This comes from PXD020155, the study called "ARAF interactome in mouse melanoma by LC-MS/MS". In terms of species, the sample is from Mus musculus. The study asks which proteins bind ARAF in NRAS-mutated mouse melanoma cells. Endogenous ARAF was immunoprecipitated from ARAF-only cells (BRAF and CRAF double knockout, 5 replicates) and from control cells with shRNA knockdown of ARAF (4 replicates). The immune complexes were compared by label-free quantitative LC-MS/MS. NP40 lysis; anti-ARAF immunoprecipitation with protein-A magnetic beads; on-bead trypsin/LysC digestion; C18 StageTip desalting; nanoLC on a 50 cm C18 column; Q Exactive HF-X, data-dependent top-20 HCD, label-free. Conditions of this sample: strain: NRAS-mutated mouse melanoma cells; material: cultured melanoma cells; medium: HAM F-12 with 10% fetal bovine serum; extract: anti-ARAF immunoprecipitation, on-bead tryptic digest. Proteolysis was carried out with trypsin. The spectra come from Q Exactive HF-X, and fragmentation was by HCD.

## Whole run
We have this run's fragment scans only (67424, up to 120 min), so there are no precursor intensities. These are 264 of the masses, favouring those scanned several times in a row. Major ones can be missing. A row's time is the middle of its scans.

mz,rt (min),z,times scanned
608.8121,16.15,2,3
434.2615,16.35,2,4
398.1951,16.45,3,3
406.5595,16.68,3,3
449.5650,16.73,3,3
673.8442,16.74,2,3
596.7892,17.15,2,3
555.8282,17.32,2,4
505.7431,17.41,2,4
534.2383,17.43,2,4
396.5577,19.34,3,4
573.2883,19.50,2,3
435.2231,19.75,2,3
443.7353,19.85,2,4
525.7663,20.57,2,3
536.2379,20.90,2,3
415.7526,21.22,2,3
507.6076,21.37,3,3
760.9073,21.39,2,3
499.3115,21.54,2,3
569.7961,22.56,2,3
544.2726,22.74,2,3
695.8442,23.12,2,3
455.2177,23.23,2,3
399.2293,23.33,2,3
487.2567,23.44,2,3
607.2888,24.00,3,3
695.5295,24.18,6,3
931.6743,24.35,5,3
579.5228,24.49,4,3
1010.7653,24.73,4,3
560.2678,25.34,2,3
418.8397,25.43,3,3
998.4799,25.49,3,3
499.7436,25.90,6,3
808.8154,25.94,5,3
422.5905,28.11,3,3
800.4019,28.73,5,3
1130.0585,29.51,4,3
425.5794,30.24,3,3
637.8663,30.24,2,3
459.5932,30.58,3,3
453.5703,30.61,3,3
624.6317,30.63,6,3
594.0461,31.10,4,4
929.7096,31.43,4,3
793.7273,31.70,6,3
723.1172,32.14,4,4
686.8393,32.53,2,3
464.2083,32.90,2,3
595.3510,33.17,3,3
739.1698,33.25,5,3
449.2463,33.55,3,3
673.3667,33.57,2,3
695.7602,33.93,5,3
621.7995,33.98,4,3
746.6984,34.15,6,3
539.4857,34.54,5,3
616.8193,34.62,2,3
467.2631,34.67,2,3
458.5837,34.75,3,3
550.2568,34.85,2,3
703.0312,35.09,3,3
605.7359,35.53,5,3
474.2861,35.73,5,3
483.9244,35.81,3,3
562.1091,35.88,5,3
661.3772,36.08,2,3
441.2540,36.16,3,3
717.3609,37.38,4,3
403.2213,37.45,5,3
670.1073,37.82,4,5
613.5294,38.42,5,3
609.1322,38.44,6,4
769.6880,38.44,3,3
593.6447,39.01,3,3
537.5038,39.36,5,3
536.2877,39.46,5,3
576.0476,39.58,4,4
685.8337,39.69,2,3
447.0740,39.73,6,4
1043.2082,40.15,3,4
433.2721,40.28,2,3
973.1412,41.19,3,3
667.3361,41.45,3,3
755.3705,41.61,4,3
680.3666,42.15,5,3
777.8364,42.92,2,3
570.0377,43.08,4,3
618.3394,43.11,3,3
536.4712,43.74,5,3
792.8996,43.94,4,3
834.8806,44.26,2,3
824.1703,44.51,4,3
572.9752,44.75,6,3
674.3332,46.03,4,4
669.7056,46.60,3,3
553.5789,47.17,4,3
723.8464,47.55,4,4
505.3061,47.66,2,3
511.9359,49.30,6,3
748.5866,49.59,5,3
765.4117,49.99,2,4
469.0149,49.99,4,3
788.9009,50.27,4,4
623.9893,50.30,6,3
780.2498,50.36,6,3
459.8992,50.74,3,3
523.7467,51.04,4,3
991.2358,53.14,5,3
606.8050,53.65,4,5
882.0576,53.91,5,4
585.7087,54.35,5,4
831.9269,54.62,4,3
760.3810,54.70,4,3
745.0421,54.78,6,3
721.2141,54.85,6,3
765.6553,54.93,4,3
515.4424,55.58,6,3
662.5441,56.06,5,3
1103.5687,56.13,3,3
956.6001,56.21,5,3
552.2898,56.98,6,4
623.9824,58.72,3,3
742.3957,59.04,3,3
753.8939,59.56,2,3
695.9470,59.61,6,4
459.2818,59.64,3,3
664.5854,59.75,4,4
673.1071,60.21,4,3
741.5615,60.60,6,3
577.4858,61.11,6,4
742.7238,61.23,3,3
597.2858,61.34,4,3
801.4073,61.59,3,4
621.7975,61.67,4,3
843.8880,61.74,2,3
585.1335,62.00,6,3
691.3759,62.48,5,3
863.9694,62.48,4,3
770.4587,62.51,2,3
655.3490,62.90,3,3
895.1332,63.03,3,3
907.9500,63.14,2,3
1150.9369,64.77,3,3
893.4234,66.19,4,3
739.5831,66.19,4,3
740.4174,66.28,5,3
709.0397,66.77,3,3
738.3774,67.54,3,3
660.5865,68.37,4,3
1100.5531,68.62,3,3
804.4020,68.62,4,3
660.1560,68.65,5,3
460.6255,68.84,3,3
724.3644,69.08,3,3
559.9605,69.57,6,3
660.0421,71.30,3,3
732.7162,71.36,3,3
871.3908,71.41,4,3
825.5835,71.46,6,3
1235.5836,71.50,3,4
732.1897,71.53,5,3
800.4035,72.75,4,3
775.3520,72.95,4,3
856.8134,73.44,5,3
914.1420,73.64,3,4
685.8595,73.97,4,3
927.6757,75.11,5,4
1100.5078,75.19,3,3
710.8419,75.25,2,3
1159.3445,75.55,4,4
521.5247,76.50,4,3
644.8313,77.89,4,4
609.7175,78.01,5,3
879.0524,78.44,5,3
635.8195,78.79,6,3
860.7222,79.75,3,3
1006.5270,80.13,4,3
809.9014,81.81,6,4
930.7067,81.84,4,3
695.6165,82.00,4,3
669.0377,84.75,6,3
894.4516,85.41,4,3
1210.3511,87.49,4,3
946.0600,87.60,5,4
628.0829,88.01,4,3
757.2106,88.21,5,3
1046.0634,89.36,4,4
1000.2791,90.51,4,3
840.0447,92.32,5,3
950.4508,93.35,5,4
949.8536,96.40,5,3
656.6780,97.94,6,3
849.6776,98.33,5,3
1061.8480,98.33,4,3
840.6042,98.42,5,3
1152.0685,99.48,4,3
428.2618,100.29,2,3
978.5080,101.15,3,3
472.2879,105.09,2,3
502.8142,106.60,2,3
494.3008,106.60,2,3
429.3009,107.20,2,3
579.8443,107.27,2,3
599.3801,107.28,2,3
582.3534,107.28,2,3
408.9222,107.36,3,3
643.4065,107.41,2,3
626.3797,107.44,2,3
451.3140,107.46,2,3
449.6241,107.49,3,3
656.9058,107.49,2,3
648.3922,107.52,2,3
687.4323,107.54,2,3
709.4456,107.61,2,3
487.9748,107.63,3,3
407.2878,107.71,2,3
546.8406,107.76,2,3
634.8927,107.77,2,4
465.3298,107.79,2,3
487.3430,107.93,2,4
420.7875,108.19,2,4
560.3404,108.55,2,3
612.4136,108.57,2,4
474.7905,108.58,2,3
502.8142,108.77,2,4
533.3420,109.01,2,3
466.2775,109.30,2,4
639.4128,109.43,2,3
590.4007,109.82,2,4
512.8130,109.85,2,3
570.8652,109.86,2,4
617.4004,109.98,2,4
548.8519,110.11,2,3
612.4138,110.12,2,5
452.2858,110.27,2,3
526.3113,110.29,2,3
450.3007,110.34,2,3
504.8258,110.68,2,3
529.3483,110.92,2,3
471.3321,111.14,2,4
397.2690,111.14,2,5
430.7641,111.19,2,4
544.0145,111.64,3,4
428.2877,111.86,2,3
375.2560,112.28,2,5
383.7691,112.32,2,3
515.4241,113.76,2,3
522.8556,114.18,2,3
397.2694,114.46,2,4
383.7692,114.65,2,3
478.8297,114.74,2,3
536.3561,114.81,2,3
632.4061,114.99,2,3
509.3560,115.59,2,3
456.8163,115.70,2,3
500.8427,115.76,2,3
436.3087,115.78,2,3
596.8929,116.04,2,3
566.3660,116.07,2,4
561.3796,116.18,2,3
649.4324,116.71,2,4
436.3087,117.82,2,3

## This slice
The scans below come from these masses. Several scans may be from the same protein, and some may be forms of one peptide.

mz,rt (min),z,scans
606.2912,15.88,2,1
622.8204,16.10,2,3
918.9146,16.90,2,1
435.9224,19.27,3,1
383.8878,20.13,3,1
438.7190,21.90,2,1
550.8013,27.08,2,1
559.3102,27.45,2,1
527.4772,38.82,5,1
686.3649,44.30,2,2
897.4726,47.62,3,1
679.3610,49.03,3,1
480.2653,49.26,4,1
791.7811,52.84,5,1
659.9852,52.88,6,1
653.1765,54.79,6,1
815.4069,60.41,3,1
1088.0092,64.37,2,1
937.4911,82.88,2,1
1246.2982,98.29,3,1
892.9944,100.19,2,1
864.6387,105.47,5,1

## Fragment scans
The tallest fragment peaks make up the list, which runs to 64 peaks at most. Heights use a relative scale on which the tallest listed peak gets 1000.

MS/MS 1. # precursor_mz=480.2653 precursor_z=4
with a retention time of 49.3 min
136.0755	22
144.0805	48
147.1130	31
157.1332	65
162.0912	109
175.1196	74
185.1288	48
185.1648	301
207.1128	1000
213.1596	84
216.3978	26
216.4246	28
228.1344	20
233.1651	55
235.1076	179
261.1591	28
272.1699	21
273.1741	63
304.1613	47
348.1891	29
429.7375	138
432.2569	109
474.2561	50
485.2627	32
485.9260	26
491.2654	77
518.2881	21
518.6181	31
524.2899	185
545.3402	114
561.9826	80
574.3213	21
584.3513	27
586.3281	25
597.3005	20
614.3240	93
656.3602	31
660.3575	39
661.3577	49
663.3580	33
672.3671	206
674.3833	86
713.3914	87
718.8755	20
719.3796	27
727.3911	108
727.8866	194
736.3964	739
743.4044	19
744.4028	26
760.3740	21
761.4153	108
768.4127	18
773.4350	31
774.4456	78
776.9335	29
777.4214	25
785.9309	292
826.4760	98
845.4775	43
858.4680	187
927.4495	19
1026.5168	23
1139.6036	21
Likeliest peptide: SFLVQSRLEPSELKER, probability 0.99
Source protein: Serine/arginine repetitive matrix protein 2 (Srrm2, Q8BTI8)
Labelled peaks:
| m/z | ion |
|---|---|
| 207.11 | a2 |
| 736.40 | y12++ |
| 185.16 | internal LV-CO |
| 785.93 | y13++ |
| 672.37 | y11++ |
| 727.89 | y12-NH3++ |
| 858.47 | y7 |
| 524.29 | y13+++ |
| 235.11 | b2 |
| 429.74 | y7++ |
| 545.34 | y4 |
| 432.26 | y3 |
| 727.39 | y12-H2O++ |
| 761.42 | y6 |
| 614.32 | b11-NH3++ |
| 674.38 | y5 |
| 213.16 | internal LV |
| 561.98 | y14+++ |
| 491.27 | y12+++ |
| 175.12 | y1 |
| 273.17 | y4++ |
| 233.17 | internal FL-CO |
| 304.16 | y2 |
| 663.36 | y11-H2O++ |
| 348.19 | b3 |
| 261.16 | internal FL |
| 777.42 | y13-NH3++ |
| 228.13 | internal VQ |
| 743.40 | y6-H2O |

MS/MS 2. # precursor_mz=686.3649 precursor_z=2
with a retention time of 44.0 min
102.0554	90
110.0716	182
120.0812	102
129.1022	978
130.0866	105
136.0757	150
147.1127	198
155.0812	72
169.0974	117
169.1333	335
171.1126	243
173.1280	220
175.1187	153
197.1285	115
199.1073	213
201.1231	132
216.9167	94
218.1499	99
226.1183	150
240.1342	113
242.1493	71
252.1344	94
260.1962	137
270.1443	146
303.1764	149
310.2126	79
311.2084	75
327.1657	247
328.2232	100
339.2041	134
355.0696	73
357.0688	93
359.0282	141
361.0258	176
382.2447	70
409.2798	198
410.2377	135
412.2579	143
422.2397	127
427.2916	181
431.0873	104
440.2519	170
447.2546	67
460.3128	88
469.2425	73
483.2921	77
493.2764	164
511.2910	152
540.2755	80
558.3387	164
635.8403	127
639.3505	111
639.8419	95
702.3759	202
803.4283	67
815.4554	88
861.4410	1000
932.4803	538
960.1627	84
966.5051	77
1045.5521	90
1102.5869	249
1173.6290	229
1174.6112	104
Likeliest peptide: TPAGLAPTNLSSSR, probability 0.99
Source protein: Serine/arginine repetitive matrix protein 2 (Srrm2, Q8BTI8)
Labelled peaks:
| m/z | ion |
|---|---|
| 861.44 | y8 |
| 932.48 | y9 |
| 1102.59 | y11 |
| 327.17 | b4 |
| 171.11 | a2 |
| 1173.63 | y12 |
| 199.11 | b2 |
| 440.25 | b5 |
| 493.28 | b6-H2O |
| 175.12 | y1 |
| 511.29 | b6 |
| 226.12 | internal PAG |
| 270.14 | b3 |
| 412.26 | a5 |
| 410.24 | internal PAGLA |
| 339.20 | internal PAGL |
| 422.24 | b5-H2O |
| 635.84 | y13++ |
| 252.13 | b3-H2O |
| 1045.55 | y10 |
| 483.29 | a6 |
| 242.15 | a3 |

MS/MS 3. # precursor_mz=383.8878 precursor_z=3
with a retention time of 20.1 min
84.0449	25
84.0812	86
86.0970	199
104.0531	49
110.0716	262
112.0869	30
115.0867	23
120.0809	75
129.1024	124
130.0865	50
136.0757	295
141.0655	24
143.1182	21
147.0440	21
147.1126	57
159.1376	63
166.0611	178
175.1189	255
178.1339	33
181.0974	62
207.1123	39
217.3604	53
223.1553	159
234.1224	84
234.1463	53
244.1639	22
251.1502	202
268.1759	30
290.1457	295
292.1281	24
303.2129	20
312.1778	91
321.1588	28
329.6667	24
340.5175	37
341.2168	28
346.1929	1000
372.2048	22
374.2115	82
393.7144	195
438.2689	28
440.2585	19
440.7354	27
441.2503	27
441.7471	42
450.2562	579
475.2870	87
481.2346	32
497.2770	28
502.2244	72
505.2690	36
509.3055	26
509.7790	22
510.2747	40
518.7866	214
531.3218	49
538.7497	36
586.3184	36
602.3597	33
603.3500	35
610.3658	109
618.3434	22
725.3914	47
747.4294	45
Likeliest peptide: IHIKRPDDR, probability 0.99
Source protein: BTB/POZ domain-containing adapter for CUL3-mediated RhoA degradation protein 3 (Kctd10, Q922M3)
Labelled peaks:
| m/z | ion |
|---|---|
| 346.19 | y8+++ |
| 450.26 | y7++ |
| 290.15 | y2 |
| 110.07 | imm H |
| 175.12 | y1 |
| 518.79 | y8++ |
| 251.15 | b2 |
| 86.10 | imm L/I |
| 393.71 | y6++ |
| 223.16 | a2 |
| 84.08 | imm K-NH3 |
| 502.22 | y4 |
| 441.75 | y7-NH3++ |
| 510.27 | y8-NH3++ |
| 112.09 | imm R-NH3 |
| 441.25 | y7-H2O++ |
| 329.67 | y5++ |
| 509.78 | y8-H2O++ |

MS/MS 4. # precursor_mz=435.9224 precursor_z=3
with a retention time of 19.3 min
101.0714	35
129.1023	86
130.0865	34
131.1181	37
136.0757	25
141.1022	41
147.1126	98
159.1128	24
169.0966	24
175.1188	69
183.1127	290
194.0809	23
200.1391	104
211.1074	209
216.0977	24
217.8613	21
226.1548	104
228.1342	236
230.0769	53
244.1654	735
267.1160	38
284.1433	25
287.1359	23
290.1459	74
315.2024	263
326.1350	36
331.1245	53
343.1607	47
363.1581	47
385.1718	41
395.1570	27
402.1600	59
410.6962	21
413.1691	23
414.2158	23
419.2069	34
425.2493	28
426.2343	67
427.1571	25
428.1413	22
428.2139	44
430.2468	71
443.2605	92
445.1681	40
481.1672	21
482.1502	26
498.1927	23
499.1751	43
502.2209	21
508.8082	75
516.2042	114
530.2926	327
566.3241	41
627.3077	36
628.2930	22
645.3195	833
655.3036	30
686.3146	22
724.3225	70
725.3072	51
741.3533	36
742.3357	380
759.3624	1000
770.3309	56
Compared with scan 3, this peptide measures about 156.10 Da heavier. The peaks in common include scan 3's y1, y2 and y4.
Likeliest peptide: RIHIKRPDDR, probability 0.90
Source protein: BTB/POZ domain-containing adapter for CUL3-mediated RhoA degradation protein 3 (Kctd10, Q922M3)
Labelled peaks:
| m/z | ion |
|---|---|
| 508.81 | b8++ |
| 290.15 | y2 |
| 430.25 | p-NH3+++ |
| 175.12 | y1 |
| 566.32 | b9++ |
| 502.22 | y4 |
Probably mixed in: LNDSQAPK, 2+, precursor 436.73. Ions: y1 147.11, b2 228.13, y2 244.17, y3 315.20, b3 343.16, y4 443.26, y5 530.29, y6 645.32, y7 759.36

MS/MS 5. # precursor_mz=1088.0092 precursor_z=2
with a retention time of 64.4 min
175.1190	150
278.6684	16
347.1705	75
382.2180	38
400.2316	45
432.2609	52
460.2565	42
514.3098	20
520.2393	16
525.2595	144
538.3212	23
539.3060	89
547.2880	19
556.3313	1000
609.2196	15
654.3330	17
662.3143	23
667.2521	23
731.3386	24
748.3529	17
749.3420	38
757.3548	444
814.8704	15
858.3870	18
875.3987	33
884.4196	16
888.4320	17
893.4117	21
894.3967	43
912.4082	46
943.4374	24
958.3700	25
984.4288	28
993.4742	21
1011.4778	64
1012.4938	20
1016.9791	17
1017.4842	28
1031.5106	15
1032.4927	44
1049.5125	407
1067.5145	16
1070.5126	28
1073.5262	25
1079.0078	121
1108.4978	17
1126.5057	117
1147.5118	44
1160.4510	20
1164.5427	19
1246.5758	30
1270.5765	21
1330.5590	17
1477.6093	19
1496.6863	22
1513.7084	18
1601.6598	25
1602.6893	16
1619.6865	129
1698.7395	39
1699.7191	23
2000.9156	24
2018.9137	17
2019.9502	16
Likeliest peptide: AAFGISDSYVDGSSFDPQRR, probability 0.99
Source protein: Serine/arginine repetitive matrix protein 2 (Srrm2, Q8BTI8)
Labelled peaks:
| m/z | ion |
|---|---|
| 556.33 | y4 |
| 757.35 | y13++ |
| 1049.51 | y9 |
| 175.12 | y1 |
| 1619.69 | b16 |
| 1079.01 | p-H2O++ |
| 1126.51 | b11 |
| 539.31 | y4-NH3 |
| 347.17 | b4 |
| 1011.48 | b10 |
| 432.26 | a5 |
| 912.41 | b9 |
| 1147.51 | y10-NH3 |
| 1032.49 | y9-NH3 |
| 894.40 | b9-H2O |
| 460.26 | b5 |
| 1698.74 | b17-H2O |
| 749.34 | b8 |
| 382.22 | internal PQR |
| 1246.58 | y11-NH3 |
| 1017.48 | y18++ M+1 |
| 1601.66 | b16-H2O |
| 2000.92 | b19 |
| 943.44 | y17++ |
| 731.34 | b8-H2O |
| 538.32 | y4-H2O |
| 662.31 | b7 |
| 1496.69 | y13-NH3 |
| 993.47 | b10-H2O |
| 1164.54 | y10 |
| 547.29 | b6 |
| 1513.71 | y13 |
| 858.39 | y15++ |
| 654.33 | y5-NH3 |
| 1016.98 | y18++ |
| 888.43 | y7-NH3 |
| 1108.50 | b11-H2O |
| 748.35 | y13-H2O++ |
| 884.42 | a9 |
| 814.87 | y14++ |
| 1031.51 | y9-H2O |

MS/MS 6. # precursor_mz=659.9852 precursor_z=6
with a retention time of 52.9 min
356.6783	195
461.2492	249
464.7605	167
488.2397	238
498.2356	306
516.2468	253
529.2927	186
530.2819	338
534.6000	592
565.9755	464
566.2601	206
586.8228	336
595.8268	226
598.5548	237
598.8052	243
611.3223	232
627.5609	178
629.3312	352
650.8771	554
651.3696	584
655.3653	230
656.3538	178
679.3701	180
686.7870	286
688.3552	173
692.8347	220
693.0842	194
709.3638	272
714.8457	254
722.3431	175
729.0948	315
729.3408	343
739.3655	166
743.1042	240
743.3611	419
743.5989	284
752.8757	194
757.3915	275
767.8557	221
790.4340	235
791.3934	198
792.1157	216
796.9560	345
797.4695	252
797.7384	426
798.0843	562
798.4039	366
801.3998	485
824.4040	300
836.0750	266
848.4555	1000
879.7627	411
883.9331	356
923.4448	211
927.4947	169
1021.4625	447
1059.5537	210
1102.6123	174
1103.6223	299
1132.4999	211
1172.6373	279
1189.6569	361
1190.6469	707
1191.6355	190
Likeliest peptide: TPMSVLQQTGGSMMDGPGPRIPDHPRSSVPENHAQSR, probability 0.90
Source protein: Serine/arginine repetitive matrix protein 2 (Srrm2, Q8BTI8)
Labelled peaks:
| m/z | ion |
|---|---|
| 534.60 | y14+++ |
| 801.40 | y14++ |
| 797.74 | y22+++ |
| 879.76 | y24+++ |
| 629.33 | b6 |
| 498.24 | b5-H2O |
| 757.39 | b7 |
| 836.08 | y23+++ |
| 516.25 | b5 |
| 461.25 | y4 |
| 611.32 | b6-H2O |
| 923.44 | y25+++ |
| 356.68 | y6++ |

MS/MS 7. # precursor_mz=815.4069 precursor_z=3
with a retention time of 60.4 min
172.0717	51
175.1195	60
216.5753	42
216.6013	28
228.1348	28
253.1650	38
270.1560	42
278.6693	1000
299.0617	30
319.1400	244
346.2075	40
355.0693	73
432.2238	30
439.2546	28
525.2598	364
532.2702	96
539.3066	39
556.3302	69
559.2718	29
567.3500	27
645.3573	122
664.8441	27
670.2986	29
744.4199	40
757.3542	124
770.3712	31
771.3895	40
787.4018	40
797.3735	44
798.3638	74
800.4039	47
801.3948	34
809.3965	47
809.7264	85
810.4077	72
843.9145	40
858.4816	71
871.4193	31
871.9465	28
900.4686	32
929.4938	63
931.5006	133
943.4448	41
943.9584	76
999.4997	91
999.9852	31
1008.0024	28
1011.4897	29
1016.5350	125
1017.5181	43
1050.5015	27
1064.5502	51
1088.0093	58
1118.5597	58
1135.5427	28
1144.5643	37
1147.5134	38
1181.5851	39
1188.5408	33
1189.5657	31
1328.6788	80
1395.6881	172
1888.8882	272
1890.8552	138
Against scan 5, this peptide measures about 269.20 Da heavier. The peaks in common include that scan's y1, y4, y13++ and y17++. Moved by the same mass: scan 5's b7 to 931.50 (b9 here), b9 to 1181.59 (b11 here), b11 to 1395.69 (b13 here), b16 to 1888.89 (b18 here).
Likeliest peptide: LRAAFGISDSYVDGSSFDPQRR, probability 0.90
Source protein: Serine/arginine repetitive matrix protein 2 (Srrm2, Q8BTI8)
Labelled peaks:
| m/z | ion |
|---|---|
| 278.67 | y4++ |
| 525.26 | y9++ |
| 1888.89 | b18 |
| 1395.69 | b13 |
| 931.50 | b9 |
| 757.35 | y13++ |
| 809.73 | p-NH3+++ |
| 556.33 | y4 |
| 175.12 | y1 |
| 1088.01 | y20++ |
| 809.40 | p-H2O+++ |
| 270.16 | y4-NH3++ |
| 943.44 | y17++ |
| 1181.59 | b11 |
| 539.31 | y4-NH3 |
| 1147.51 | y10-NH3 |
| 253.17 | b2-NH3 |
| 801.39 | y6-NH3 |
| 770.37 | b15++ |
| 1135.54 | b21++ |
Probably mixed in: NGFIQSLKDDPSQSANVLGEAQK, 3+, precursor 816.08. Ions: b2 172.07, b3 319.14, y3 346.21, b4 432.22, y5 532.27, y6 645.36, y7 744.42, y10 1016.54, y13 1328.68

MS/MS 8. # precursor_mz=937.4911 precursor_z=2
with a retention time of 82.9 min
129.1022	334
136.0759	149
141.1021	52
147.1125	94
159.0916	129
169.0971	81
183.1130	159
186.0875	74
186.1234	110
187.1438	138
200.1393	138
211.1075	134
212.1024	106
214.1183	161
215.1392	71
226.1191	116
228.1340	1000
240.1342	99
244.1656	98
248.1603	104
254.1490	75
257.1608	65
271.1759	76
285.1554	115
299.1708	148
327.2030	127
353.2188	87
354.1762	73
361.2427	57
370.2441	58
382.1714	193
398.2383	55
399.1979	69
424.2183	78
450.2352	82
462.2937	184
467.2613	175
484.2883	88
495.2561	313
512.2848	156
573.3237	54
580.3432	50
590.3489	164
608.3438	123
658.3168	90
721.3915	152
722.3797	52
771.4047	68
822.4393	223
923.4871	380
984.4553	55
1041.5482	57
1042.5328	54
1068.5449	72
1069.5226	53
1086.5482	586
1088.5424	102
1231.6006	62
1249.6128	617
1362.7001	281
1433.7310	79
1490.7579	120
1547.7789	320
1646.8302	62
Likeliest peptide: LNVGGALYYTTMQTLTK, probability 0.99
Source protein: BTB/POZ domain-containing adapter for CUL3-mediated RhoA degradation protein 3 (Kctd10, Q922M3)
Labelled peaks:
| m/z | ion |
|---|---|
| 228.13 | b2 |
| 1249.61 | y10 |
| 1086.55 | y9 |
| 923.49 | y8 |
| 129.10 | y1-H2O |
| 1547.78 | y14 |
| 495.26 | b6-NH3 |
| 1362.70 | y11 |
| 822.44 | y7 |
| 462.29 | y4 |
| 590.35 | y5 |
| 214.12 | internal NV |
| 512.28 | b6 |
| 721.39 | y6 |
| 136.08 | imm Y |
| 299.17 | internal GGAL |
| 187.14 | internal TL-CO |
| 200.14 | a2 |
| 211.11 | b2-NH3 |
| 327.20 | b3 |
| 608.34 | b7-NH3 |
| 1490.76 | y13 |
| 285.16 | internal VGGA |
| 186.12 | internal NV-CO |
| 248.16 | y2 |
| 147.11 | y1 |
| 484.29 | a6 |
| 1433.73 | y12 |
| 424.22 | b5-NH3 |
| 186.09 | internal GGA |
| 1068.54 | y9-H2O |
| 215.14 | internal TL |
| 771.40 | b8-NH3 |
| 1646.83 | y15 |
| 1231.60 | y10-H2O |
| 361.24 | y3 |
| 573.32 | y5-NH3 |
| 1069.52 | y9-NH3 |

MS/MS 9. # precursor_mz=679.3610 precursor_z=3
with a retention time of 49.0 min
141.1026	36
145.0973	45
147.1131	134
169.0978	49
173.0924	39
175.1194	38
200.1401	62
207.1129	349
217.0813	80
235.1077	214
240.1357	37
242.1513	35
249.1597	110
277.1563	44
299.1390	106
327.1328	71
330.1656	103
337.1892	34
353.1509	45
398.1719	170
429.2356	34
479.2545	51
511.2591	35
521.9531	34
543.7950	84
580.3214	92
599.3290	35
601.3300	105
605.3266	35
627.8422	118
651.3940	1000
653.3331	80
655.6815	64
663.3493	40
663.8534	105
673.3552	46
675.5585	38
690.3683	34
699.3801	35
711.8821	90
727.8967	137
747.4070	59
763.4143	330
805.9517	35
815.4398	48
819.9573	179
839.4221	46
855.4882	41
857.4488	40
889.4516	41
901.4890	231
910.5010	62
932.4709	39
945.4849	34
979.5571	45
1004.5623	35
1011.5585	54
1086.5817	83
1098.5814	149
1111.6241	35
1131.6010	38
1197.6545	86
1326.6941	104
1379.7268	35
Likeliest peptide: AYYIAKEVSTTERTYLK, probability 0.99
Source protein: FERM, ARHGEF and pleckstrin domain-containing protein 1 (Farp1, F8VPU2)
Labelled peaks:
| m/z | ion |
|---|---|
| 207.11 | a2 |
| 763.41 | y13++ |
| 901.49 | y15++ |
| 235.11 | b2 |
| 819.96 | y14++ |
| 398.17 | b3 |
| 1098.58 | y9 |
| 727.90 | y12++ |
| 147.11 | y1 |
| 249.16 | internal YI-CO |
| 299.14 | internal YY-CO |
| 663.85 | y11++ |
| 601.33 | y15+++ |
| 1326.69 | y11 |
| 1197.65 | y10 |
| 327.13 | internal YY |
| 655.68 | y16+++ |
| 910.50 | y7 |
| 200.14 | internal AK |
| 673.36 | p-H2O+++ |
| 277.16 | internal YI |
| 511.26 | b4 |
| 599.33 | y10++ |
| 945.48 | b16++ |

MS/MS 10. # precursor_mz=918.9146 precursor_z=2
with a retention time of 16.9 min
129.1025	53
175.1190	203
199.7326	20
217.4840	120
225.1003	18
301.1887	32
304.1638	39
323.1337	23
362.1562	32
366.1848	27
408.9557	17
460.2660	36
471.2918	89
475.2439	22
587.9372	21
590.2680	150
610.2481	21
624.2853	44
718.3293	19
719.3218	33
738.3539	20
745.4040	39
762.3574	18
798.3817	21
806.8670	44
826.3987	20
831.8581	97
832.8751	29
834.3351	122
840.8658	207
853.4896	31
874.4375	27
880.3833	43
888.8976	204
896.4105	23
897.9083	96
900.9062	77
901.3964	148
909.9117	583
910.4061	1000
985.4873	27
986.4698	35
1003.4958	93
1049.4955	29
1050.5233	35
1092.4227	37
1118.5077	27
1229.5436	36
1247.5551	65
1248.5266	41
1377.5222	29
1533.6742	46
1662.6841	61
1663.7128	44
Likeliest peptide: SHHLDEDEERERER, probability 0.99
Source protein: BTB/POZ domain-containing adapter for CUL3-mediated RhoA degradation protein 3 (Kctd10, Q922M3)
Labelled peaks:
| m/z | ion |
|---|---|
| 910.41 | p-NH3++ |
| 909.91 | p-H2O++ |
| 175.12 | y1 |
| 590.27 | b5 |
| 834.34 | b7 |
| 831.86 | b13++ |
| 1003.50 | y7 |
| 1247.56 | y9 |
| 1662.68 | b13 |
| 1533.67 | b12 |
| 624.29 | y9++ |
| 806.87 | y12++ |
| 1248.53 | b10 |
| 304.16 | y2 |
| 745.40 | y5 |
| 1092.42 | b9 |
| 1229.54 | y9-H2O |
| 460.27 | y3 |
| 986.47 | y7-NH3 |
| 719.32 | b6 |
| 362.16 | b3 |
| 1118.51 | y8 |
| 874.44 | y6 |
| 985.49 | y7-H2O |
| 475.24 | b4 |
| 738.35 | y11++ |
| 225.10 | b2 |

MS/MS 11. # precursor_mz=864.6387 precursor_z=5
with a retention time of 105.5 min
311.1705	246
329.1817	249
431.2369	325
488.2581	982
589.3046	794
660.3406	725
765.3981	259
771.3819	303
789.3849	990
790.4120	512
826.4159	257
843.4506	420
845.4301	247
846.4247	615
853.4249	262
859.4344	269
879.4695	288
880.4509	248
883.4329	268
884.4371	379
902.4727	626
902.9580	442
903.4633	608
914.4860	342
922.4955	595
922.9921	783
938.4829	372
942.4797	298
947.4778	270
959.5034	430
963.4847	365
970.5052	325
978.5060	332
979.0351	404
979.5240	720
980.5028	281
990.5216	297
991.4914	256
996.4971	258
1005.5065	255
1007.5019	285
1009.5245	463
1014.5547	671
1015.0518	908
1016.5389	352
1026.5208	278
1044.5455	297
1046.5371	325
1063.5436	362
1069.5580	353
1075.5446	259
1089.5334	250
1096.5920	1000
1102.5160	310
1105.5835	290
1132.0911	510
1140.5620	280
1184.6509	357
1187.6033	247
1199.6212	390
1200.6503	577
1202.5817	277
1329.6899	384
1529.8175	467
Likeliest peptide: VEFPEARIYEETLNILLYEAQDGRGPDNALLEATGGAAGR, probability 0.90
Source protein: BTB/POZ domain-containing adapter for CUL3-mediated RhoA degradation protein 3 (Kctd10, Q922M3)
Labelled peaks:
| m/z | ion |
|---|---|
| 789.38 | y9 |
| 488.26 | y6 |
| 589.30 | y7 |
| 660.34 | y8 |
| 902.47 | y10 |
| 846.42 | b14++ |
| 903.46 | b15++ M+1 |
| 1200.65 | y13 |
| 902.96 | b15++ |
| 959.50 | b16++ |
| 963.48 | y20++ |
| 1069.56 | y12-NH3 |
| 431.24 | y5 |
| 771.38 | y9-H2O |
| 1105.58 | b9 |
| 329.18 | internal TLN |
| 311.17 | internal TLN-H2O |

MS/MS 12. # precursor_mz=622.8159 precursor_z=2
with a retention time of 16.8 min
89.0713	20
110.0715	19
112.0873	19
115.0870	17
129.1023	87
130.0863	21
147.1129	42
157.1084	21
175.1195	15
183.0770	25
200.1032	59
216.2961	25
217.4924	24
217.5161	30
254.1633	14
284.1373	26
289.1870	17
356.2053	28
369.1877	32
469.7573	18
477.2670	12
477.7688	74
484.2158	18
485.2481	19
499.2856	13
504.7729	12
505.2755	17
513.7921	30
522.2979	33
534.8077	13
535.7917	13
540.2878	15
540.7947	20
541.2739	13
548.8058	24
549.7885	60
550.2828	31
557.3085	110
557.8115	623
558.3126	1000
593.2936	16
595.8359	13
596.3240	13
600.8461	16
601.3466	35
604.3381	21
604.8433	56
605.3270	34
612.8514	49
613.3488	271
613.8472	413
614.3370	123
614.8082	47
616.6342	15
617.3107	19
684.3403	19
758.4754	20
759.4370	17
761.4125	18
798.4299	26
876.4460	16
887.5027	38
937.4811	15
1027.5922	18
Likeliest peptide: RPDDRAHLHQ, probability 0.90
Source protein: BTB/POZ domain-containing adapter for CUL3-mediated RhoA degradation protein 3 (Kctd10, Q922M3)
Labelled peaks:
| m/z | ion |
|---|---|
| 549.79 | b9++ |
| 605.33 | y5 |
| 369.19 | b3 |
| 284.14 | y2 |
| 112.09 | imm R-NH3 |
| 110.07 | imm H |
| 484.22 | b4 |
| 761.41 | y6 |
| 876.45 | y7 |
| 254.16 | b2 |
| 541.27 | b9-NH3++ |

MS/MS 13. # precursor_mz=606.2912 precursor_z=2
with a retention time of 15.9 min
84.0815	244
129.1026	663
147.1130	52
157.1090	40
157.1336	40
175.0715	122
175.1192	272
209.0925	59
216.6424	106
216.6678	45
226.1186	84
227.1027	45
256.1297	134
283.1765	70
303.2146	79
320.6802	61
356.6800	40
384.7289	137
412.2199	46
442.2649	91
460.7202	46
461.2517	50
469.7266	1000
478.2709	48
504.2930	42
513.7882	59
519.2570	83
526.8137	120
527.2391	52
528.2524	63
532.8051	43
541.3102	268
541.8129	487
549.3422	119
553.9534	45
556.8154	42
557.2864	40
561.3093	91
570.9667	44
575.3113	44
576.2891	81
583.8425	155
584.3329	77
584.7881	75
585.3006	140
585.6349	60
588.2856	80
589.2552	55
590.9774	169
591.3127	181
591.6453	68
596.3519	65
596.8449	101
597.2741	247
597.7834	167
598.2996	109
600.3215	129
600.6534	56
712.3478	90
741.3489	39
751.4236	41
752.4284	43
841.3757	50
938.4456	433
Likeliest peptide: SSVPENHAQSR, probability 0.99
Source protein: Serine/arginine repetitive matrix protein 2 (Srrm2, Q8BTI8)
Labelled peaks:
| m/z | ion |
|---|---|
| 469.73 | y8++ |
| 938.45 | y8 |
| 175.12 | y1 |
| 597.78 | p-NH3++ |
| 256.13 | b3-H2O |
| 175.07 | b2 |
| 598.30 | y5 |
| 712.35 | y6 |
| 519.26 | y9++ |
| 461.25 | y4 |
| 841.38 | y7 |
| 460.72 | y8-H2O++ |
| 356.68 | y6++ |
| 157.11 | y1-H2O |

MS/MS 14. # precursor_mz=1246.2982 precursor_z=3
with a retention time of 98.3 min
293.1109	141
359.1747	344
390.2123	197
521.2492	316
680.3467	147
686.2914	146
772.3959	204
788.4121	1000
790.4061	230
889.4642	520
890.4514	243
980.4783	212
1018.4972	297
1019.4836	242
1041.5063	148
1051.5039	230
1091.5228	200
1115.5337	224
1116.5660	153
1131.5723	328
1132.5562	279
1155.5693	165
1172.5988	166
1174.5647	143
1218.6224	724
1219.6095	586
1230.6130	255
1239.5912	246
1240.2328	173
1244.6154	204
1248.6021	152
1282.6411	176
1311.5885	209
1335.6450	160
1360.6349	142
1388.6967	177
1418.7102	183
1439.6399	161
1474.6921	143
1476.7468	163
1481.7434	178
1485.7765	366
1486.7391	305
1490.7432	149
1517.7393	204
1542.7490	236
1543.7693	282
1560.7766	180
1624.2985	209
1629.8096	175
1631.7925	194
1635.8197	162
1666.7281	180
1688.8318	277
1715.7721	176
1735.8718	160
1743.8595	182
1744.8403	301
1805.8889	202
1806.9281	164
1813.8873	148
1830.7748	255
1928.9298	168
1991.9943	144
Likeliest peptide: NMLEGASAGFLKPTGLFAGQGGSGPGLSLETPGIMGWK via the M+3 peak, probability 0.90
Source protein: Coilin (Coil, Q5SU73)
Labelled peaks:
| m/z | ion |
|---|---|
| 788.41 | y7 |
| 1218.62 | y11 |
| 1219.61 | b12 |
| 889.46 | y8 |
| 1485.78 | y14 |
| 359.17 | b3 |
| 1131.57 | y10 |
| 521.25 | y4 |
| 1018.50 | y9 |
| 1091.52 | b11 |
| 390.21 | y3 |
| 1743.86 | y18 |
| 1388.70 | y13 |
| 1629.81 | y16 |
| 1928.93 | y20 |
| 1735.87 | y36-H2O++ |
| 686.29 | b7-NH3 |

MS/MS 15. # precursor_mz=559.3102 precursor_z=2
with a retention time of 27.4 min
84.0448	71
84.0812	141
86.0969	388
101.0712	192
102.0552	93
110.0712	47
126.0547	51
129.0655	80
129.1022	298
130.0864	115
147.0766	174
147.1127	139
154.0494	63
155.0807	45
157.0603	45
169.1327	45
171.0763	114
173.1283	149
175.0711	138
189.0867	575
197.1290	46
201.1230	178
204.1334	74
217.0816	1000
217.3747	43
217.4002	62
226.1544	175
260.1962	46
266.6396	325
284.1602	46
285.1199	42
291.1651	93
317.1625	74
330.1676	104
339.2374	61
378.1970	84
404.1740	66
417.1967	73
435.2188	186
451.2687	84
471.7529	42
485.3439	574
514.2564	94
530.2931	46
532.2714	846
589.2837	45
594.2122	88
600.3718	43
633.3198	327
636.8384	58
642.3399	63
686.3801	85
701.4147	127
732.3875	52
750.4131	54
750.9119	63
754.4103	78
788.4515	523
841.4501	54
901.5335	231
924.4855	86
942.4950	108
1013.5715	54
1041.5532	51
Likeliest peptide: SEISTDPKLK, probability 0.99
Source protein: Serine/arginine repetitive matrix protein 2 (Srrm2, Q8BTI8)
Labelled peaks:
| m/z | ion |
|---|---|
| 217.08 | b2 |
| 189.09 | a2 |
| 485.34 | y4 |
| 788.45 | y7 |
| 86.10 | imm L/I |
| 129.10 | y1-H2O |
| 901.53 | y8 |
| 201.12 | internal IS |
| 226.15 | internal PK |
| 173.13 | internal IS-CO |
| 84.08 | imm K-NH3 |
| 147.11 | y1 |
| 701.41 | y6 |
| 130.09 | y1-NH3 |
| 330.17 | b3 |
| 102.06 | imm E |
| 451.27 | y8++ |
| 417.20 | b4 |
| 84.04 | imm E-H2O |
| 339.24 | internal PKL |
| 260.20 | y2 |
| 600.37 | y5 |
Probably mixed in: SSQVRPVSTVTPGSSGK, 3+, precursor 558.63. Ions: b2 175.07, y2 204.13, y3 291.17, y4 378.20, y5 435.22, y6 532.27, y7 633.32, y8 732.39, b8 841.45, b9 942.50

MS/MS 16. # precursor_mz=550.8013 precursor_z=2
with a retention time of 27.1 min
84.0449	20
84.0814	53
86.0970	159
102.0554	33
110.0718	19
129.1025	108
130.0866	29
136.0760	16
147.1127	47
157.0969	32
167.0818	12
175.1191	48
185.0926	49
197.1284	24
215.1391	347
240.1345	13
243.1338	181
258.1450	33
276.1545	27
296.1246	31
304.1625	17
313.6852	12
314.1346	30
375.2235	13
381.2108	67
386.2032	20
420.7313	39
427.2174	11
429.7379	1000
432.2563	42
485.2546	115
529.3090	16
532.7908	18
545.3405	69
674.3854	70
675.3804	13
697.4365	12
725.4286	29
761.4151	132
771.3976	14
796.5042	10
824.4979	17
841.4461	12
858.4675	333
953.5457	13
Compared with scan 1, this peptide measures about 817.44 Da lighter. Shared peaks include scan 1's y1, y2, y3, y4, y5, y6, y7 and y7++.
Likeliest peptide: LEPSELKER, probability 0.99
Source protein: Serine/arginine repetitive matrix protein 2 (Srrm2, Q8BTI8)
Labelled peaks:
| m/z | ion |
|---|---|
| 429.74 | y7++ |
| 215.14 | a2 |
| 858.47 | y7 |
| 243.13 | b2 |
| 86.10 | imm L/I |
| 761.42 | y6 |
| 485.25 | y8-H2O++ |
| 674.39 | y5 |
| 545.34 | y4 |
| 381.21 | y6++ |
| 84.08 | imm K-NH3 |
| 185.09 | internal PS |
| 175.12 | y1 |
| 432.26 | y3 |
| 420.73 | y7-H2O++ |
| 258.15 | internal KE |
| 102.06 | imm E |
| 157.10 | internal PS-CO |
| 296.12 | internal EPS-H2O |
| 314.13 | internal EPS |
| 84.04 | imm E-H2O |
| 304.16 | y2 |
| 240.13 | internal KE-H2O |
| 167.08 | internal PS-H2O |
| 841.45 | y7-NH3 |
| 427.22 | b4 |

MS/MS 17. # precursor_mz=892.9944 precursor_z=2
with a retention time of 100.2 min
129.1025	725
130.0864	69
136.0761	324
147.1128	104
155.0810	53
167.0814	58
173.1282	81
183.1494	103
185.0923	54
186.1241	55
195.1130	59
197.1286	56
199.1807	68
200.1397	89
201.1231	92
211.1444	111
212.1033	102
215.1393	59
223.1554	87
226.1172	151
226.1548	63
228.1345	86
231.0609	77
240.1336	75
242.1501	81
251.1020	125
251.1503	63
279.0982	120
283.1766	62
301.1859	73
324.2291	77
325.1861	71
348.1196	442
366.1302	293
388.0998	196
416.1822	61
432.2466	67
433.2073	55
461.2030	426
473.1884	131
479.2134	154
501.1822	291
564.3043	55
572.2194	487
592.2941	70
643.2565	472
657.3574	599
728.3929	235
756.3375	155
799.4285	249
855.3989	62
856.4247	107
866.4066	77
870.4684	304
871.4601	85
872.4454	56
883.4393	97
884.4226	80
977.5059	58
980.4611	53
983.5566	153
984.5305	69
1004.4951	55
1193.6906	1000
Likeliest peptide: DYSLLPLLAAAPQVGEK, probability 0.99
Source protein: Coilin (Coil, Q5SU73)
Labelled peaks:
| m/z | ion |
|---|---|
| 1193.69 | y12 |
| 129.10 | y1-H2O |
| 657.36 | y6 |
| 348.12 | b3-H2O |
| 461.20 | b4-H2O |
| 136.08 | imm Y |
| 870.47 | y9 |
| 366.13 | b3 |
| 799.43 | y8 |
| 728.39 | y7 |
| 479.21 | b4 |
| 983.56 | y10 |
| 226.12 | internal PQ |
| 251.10 | a2 |
| 279.10 | b2 |
| 211.14 | internal LP |
| 147.11 | y1 |
| 183.15 | internal LP-CO |
| 201.12 | internal SL |
| 200.14 | internal QV-CO |
| 228.13 | internal QV |
| 173.13 | internal SL-CO |
| 324.23 | internal LLP |
| 240.13 | internal AAP |
| 325.19 | internal PQV |
| 592.29 | b5 |
| 130.09 | y1-NH3 |
| 432.25 | y4 |
| 564.30 | a5 |

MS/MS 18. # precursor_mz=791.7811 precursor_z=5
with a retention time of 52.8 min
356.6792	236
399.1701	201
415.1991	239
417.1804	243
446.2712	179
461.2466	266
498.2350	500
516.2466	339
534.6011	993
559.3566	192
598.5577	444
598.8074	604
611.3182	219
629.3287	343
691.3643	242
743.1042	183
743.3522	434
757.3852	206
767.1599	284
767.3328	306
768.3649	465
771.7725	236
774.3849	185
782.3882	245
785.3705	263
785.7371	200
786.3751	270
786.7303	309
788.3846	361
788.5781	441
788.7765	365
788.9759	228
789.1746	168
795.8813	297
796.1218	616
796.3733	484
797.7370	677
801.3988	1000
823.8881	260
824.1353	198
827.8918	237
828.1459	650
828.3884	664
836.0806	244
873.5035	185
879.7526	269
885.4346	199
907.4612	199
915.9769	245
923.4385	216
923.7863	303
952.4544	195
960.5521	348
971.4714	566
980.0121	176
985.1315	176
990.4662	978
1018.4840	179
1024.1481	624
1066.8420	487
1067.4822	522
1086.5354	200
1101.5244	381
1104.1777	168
Same neutral mass as scan 6, at another charge and at about the same time. Shared peaks include that scan's y4, y6++, y14++, y14+++, y22+++, y23+++, y24+++ and y25+++.
Likeliest peptide: TPMSVLQQTGGSMMDGPGPRIPDHPRSSVPENHAQSR, probability 0.90
Source protein: Serine/arginine repetitive matrix protein 2 (Srrm2, Q8BTI8)
Labelled peaks:
| m/z | ion |
|---|---|
| 801.40 | y14++ |
| 534.60 | y14+++ |
| 990.47 | y28+++ |
| 797.74 | y22+++ |
| 1024.15 | y29+++ |
| 971.47 | y27+++ |
| 498.24 | b5-H2O |
| 1066.84 | y30+++ |
| 788.58 | p-NH3^5 M+1 |
| 788.78 | p-NH3^5 M+2 |
| 788.38 | p-NH3^5 |
| 629.33 | b6 |
| 516.25 | b5 |
| 879.75 | y24+++ |
| 461.25 | y4 |
| 836.08 | y23+++ |
| 417.18 | b4 |
| 415.20 | internal PMSV |
| 356.68 | y6++ |
| 788.98 | p-NH3^5 M+3 |
| 611.32 | b6-H2O |
| 923.44 | y25+++ |
| 757.39 | b7 |
| 399.17 | b4-H2O |
| 885.43 | b8 |
| 952.45 | y26+++ |

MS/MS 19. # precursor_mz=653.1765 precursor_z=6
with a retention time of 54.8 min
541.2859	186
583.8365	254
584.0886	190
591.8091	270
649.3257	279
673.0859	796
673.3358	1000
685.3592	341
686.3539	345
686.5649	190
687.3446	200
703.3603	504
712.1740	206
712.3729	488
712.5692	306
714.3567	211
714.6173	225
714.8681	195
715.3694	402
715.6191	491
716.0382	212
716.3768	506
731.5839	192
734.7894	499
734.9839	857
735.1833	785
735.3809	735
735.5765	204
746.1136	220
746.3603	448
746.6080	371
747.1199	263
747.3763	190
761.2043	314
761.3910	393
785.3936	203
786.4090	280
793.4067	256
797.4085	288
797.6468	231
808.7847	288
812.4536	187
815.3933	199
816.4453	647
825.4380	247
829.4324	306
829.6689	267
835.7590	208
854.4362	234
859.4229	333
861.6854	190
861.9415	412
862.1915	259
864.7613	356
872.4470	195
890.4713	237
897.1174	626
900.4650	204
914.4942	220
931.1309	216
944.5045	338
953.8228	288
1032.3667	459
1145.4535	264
Likeliest peptide: LMLLEKDVNPGAKEETPGQRPVVTETHQLAELNEK, probability 0.60
Source protein: Serine/arginine repetitive matrix protein 2 (Srrm2, Q8BTI8), if the peptide is right
Labelled peaks:
| m/z | ion |
|---|---|
| 816.45 | y7 |
| 716.38 | y19+++ M+1 |
| 703.36 | y6 |
| 685.36 | y6-H2O |
| 944.50 | y8 |
| 797.41 | y14-NH3++ |
| 591.81 | y10++ |
| 716.04 | y19+++ |
| 835.76 | y22+++ |
| 747.38 | y13-H2O++ |
| 541.29 | y9++ |

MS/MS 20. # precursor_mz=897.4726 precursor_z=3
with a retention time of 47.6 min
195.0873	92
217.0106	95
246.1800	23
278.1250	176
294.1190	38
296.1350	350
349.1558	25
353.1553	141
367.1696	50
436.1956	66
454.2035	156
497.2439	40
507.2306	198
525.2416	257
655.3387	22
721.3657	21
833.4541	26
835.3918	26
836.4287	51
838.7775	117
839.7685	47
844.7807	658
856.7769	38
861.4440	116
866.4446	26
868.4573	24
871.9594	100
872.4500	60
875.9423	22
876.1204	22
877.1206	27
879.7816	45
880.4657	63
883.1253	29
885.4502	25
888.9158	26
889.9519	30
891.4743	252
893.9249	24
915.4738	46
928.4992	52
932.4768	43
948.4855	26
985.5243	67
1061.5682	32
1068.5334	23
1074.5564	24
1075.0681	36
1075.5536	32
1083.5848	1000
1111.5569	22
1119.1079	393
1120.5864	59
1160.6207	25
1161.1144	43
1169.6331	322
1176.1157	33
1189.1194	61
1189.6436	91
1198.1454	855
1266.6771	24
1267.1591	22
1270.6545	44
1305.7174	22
Likeliest peptide: SAHGTAPVNIAGSRTPAGLAPTNLSSSR, probability 0.90
Source protein: Serine/arginine repetitive matrix protein 2 (Srrm2, Q8BTI8)
Labelled peaks:
| m/z | ion |
|---|---|
| 1083.58 | y22++ |
| 1198.15 | y25++ |
| 844.78 | y26+++ |
| 1119.11 | y23++ |
| 296.14 | b3 |
| 1169.63 | y24++ |
| 525.24 | b6 |
| 891.47 | p-H2O+++ |
| 507.23 | b6-H2O |
| 278.13 | b3-H2O |
| 454.20 | b5 |
| 353.16 | b4 |
| 861.44 | y8 |
| 871.96 | y18++ |
| 195.09 | internal HG |
| 1189.64 | y25-NH3++ |
| 985.52 | y20++ |
| 436.20 | b5-H2O |
| 1189.12 | y25-H2O++ |
| 928.50 | y19++ |
| 836.43 | y17++ |
| 367.17 | internal AHGT |
| 915.47 | b20++ |
| 1270.65 | y13 |
| 932.48 | y9 |
| 1161.11 | y24-NH3++ |
| 497.24 | a6 |
| 1075.07 | y22-NH3++ |
| 948.49 | b10 |
| 835.39 | b9 |
| 1160.62 | y24-H2O++ |
| 1266.68 | y26++ |
| 868.46 | y27+++ |
| 721.37 | b8 |

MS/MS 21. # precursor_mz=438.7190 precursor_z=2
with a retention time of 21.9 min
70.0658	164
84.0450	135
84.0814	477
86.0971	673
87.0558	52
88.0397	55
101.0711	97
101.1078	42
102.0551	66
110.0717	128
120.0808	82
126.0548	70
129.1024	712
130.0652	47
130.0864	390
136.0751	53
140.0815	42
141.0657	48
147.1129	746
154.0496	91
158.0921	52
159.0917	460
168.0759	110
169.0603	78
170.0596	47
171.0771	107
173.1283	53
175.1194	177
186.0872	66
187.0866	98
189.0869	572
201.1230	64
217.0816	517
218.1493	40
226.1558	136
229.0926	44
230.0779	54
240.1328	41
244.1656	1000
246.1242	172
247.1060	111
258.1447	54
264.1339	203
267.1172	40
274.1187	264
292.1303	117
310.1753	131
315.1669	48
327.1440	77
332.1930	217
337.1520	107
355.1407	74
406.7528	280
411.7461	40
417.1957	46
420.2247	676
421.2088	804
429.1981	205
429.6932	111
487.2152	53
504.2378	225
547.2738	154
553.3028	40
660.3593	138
Against scan 15, the neutral mass is about 241.18 Da lighter. Recurring here: scan 15's b2, b4 and y1. Moved by the same mass: scan 15's y4 to 244.17 (y2 here), y7 to 547.27 (y5 here), y8 to 660.36 (y6 here).
Likeliest peptide: SEISTDPK, probability 0.95
Source protein: Serine/arginine repetitive matrix protein 2 (Srrm2, Q8BTI8)
Labelled peaks:
| m/z | ion |
|---|---|
| 244.17 | y2 |
| 147.11 | y1 |
| 129.10 | y1-H2O |
| 86.10 | imm L/I |
| 189.09 | a2 |
| 217.08 | b2 |
| 84.08 | imm K-NH3 |
| 130.09 | y1-NH3 |
| 70.07 | imm P |
| 547.27 | y5 |
| 660.36 | y6 |
| 226.16 | y2-H2O |
| 84.05 | imm E-H2O |
| 102.06 | imm E |
| 88.04 | imm D |
| 417.20 | b4 |
| 101.11 | imm K |

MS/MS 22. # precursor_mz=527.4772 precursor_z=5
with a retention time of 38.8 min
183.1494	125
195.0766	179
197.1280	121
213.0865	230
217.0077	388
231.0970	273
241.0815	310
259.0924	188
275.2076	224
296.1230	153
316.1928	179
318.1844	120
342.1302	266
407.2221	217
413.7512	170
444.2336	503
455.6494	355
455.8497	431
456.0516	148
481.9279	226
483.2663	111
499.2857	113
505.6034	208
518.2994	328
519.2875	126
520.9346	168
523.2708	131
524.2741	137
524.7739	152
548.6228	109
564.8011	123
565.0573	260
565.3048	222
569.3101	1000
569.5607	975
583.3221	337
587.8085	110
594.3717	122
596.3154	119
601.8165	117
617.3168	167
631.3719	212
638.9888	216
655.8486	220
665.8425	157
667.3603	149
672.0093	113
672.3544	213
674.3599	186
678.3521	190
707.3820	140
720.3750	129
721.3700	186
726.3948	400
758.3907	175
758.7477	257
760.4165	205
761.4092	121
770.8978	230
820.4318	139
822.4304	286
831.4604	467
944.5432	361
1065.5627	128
Likeliest peptide: EETPGQRPVVTETHQLAELNEKK, probability 0.99
Source protein: Serine/arginine repetitive matrix protein 2 (Srrm2, Q8BTI8)
Labelled peaks:
| m/z | ion |
|---|---|
| 831.46 | y7 |
| 455.85 | y20^5 M+1 |
| 726.39 | y19+++ |
| 944.54 | y8 |
| 455.65 | y20^5 |
| 518.30 | y4 |
| 241.08 | b2-H2O |
| 231.10 | a2 |
| 342.13 | b3-H2O |
| 758.75 | y20+++ |
| 770.90 | y13++ |
| 275.21 | y2 |
| 655.85 | y11++ |
| 407.22 | y7-H2O++ |
| 631.37 | y5 |
| 760.42 | y6 |
| 259.09 | b2 |
| 316.19 | y5++ |
| 456.05 | y20^5 M+2 |
| 707.38 | y18+++ |
| 820.43 | y14++ |
| 720.38 | y12++ |

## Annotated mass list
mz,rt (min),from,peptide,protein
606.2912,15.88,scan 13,SSVPENHAQSR,Srrm2
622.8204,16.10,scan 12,RPDDRAHLHQ,Kctd10
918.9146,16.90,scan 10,SHHLDEDEERERER,Kctd10
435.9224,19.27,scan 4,RIHIKRPDDR,Kctd10
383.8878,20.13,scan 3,IHIKRPDDR,Kctd10
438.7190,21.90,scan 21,SEISTDPK,Srrm2
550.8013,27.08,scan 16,LEPSELKER,Srrm2
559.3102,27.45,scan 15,SEISTDPKLK,Srrm2
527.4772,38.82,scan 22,EETPGQRPVVTETHQLAELNEKK,Srrm2
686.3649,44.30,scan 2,TPAGLAPTNLSSSR,Srrm2
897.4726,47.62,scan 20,SAHGTAPVNIAGSRTPAGLAPTNLSSSR,Srrm2
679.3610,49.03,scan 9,AYYIAKEVSTTERTYLK,Farp1
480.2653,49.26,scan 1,SFLVQSRLEPSELKER,Srrm2
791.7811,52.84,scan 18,TPMSVLQQTGGSMMDGPGPRIPDHPRSSVPENHAQSR,Srrm2
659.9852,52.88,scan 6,TPMSVLQQTGGSMMDGPGPRIPDHPRSSVPENHAQSR,Srrm2
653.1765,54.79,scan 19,LMLLEKDVNPGAKEETPGQRPVVTETHQLAELNEK (uncertain),"Srrm2, if the peptide is right"
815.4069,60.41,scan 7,LRAAFGISDSYVDGSSFDPQRR,Srrm2
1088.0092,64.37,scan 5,AAFGISDSYVDGSSFDPQRR,Srrm2
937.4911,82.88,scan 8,LNVGGALYYTTMQTLTK,Kctd10
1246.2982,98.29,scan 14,NMLEGASAGFLKPTGLFAGQGGSGPGLSLETPGIMGWK via the M+3 peak,Coil
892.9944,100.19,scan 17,DYSLLPLLAAAPQVGEK,Coil
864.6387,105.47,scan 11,VEFPEARIYEETLNILLYEAQDGRGPDNALLEATGGAAGR,Kctd10

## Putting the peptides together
- Scans 1, 2, 5, 6, 7, 13, 15, 16, 18, 20, 21 and 22: 11 peptides of Serine/arginine repetitive matrix protein 2 (Srrm2, Q8BTI8). These scans cover residues 109-131, 135-156, 1084-1093, 1117-1132, 2096-2132 and 2296-2323 of its 2703 residues. Scan 19 may belong here too.
- Scans 3, 4, 8, 10, 11 and 12: 6 peptides of BTB/POZ domain-containing adapter for CUL3-mediated RhoA degradation protein 3 (Kctd10, Q922M3). These scans cover residues 36-52, 242-295 and 301-315 of its 315 residues.
- Scans 14 and 17: 2 peptides of Coilin (Coil, Q5SU73). These scans cover residues 329-366 and 457-473 of its 570 residues.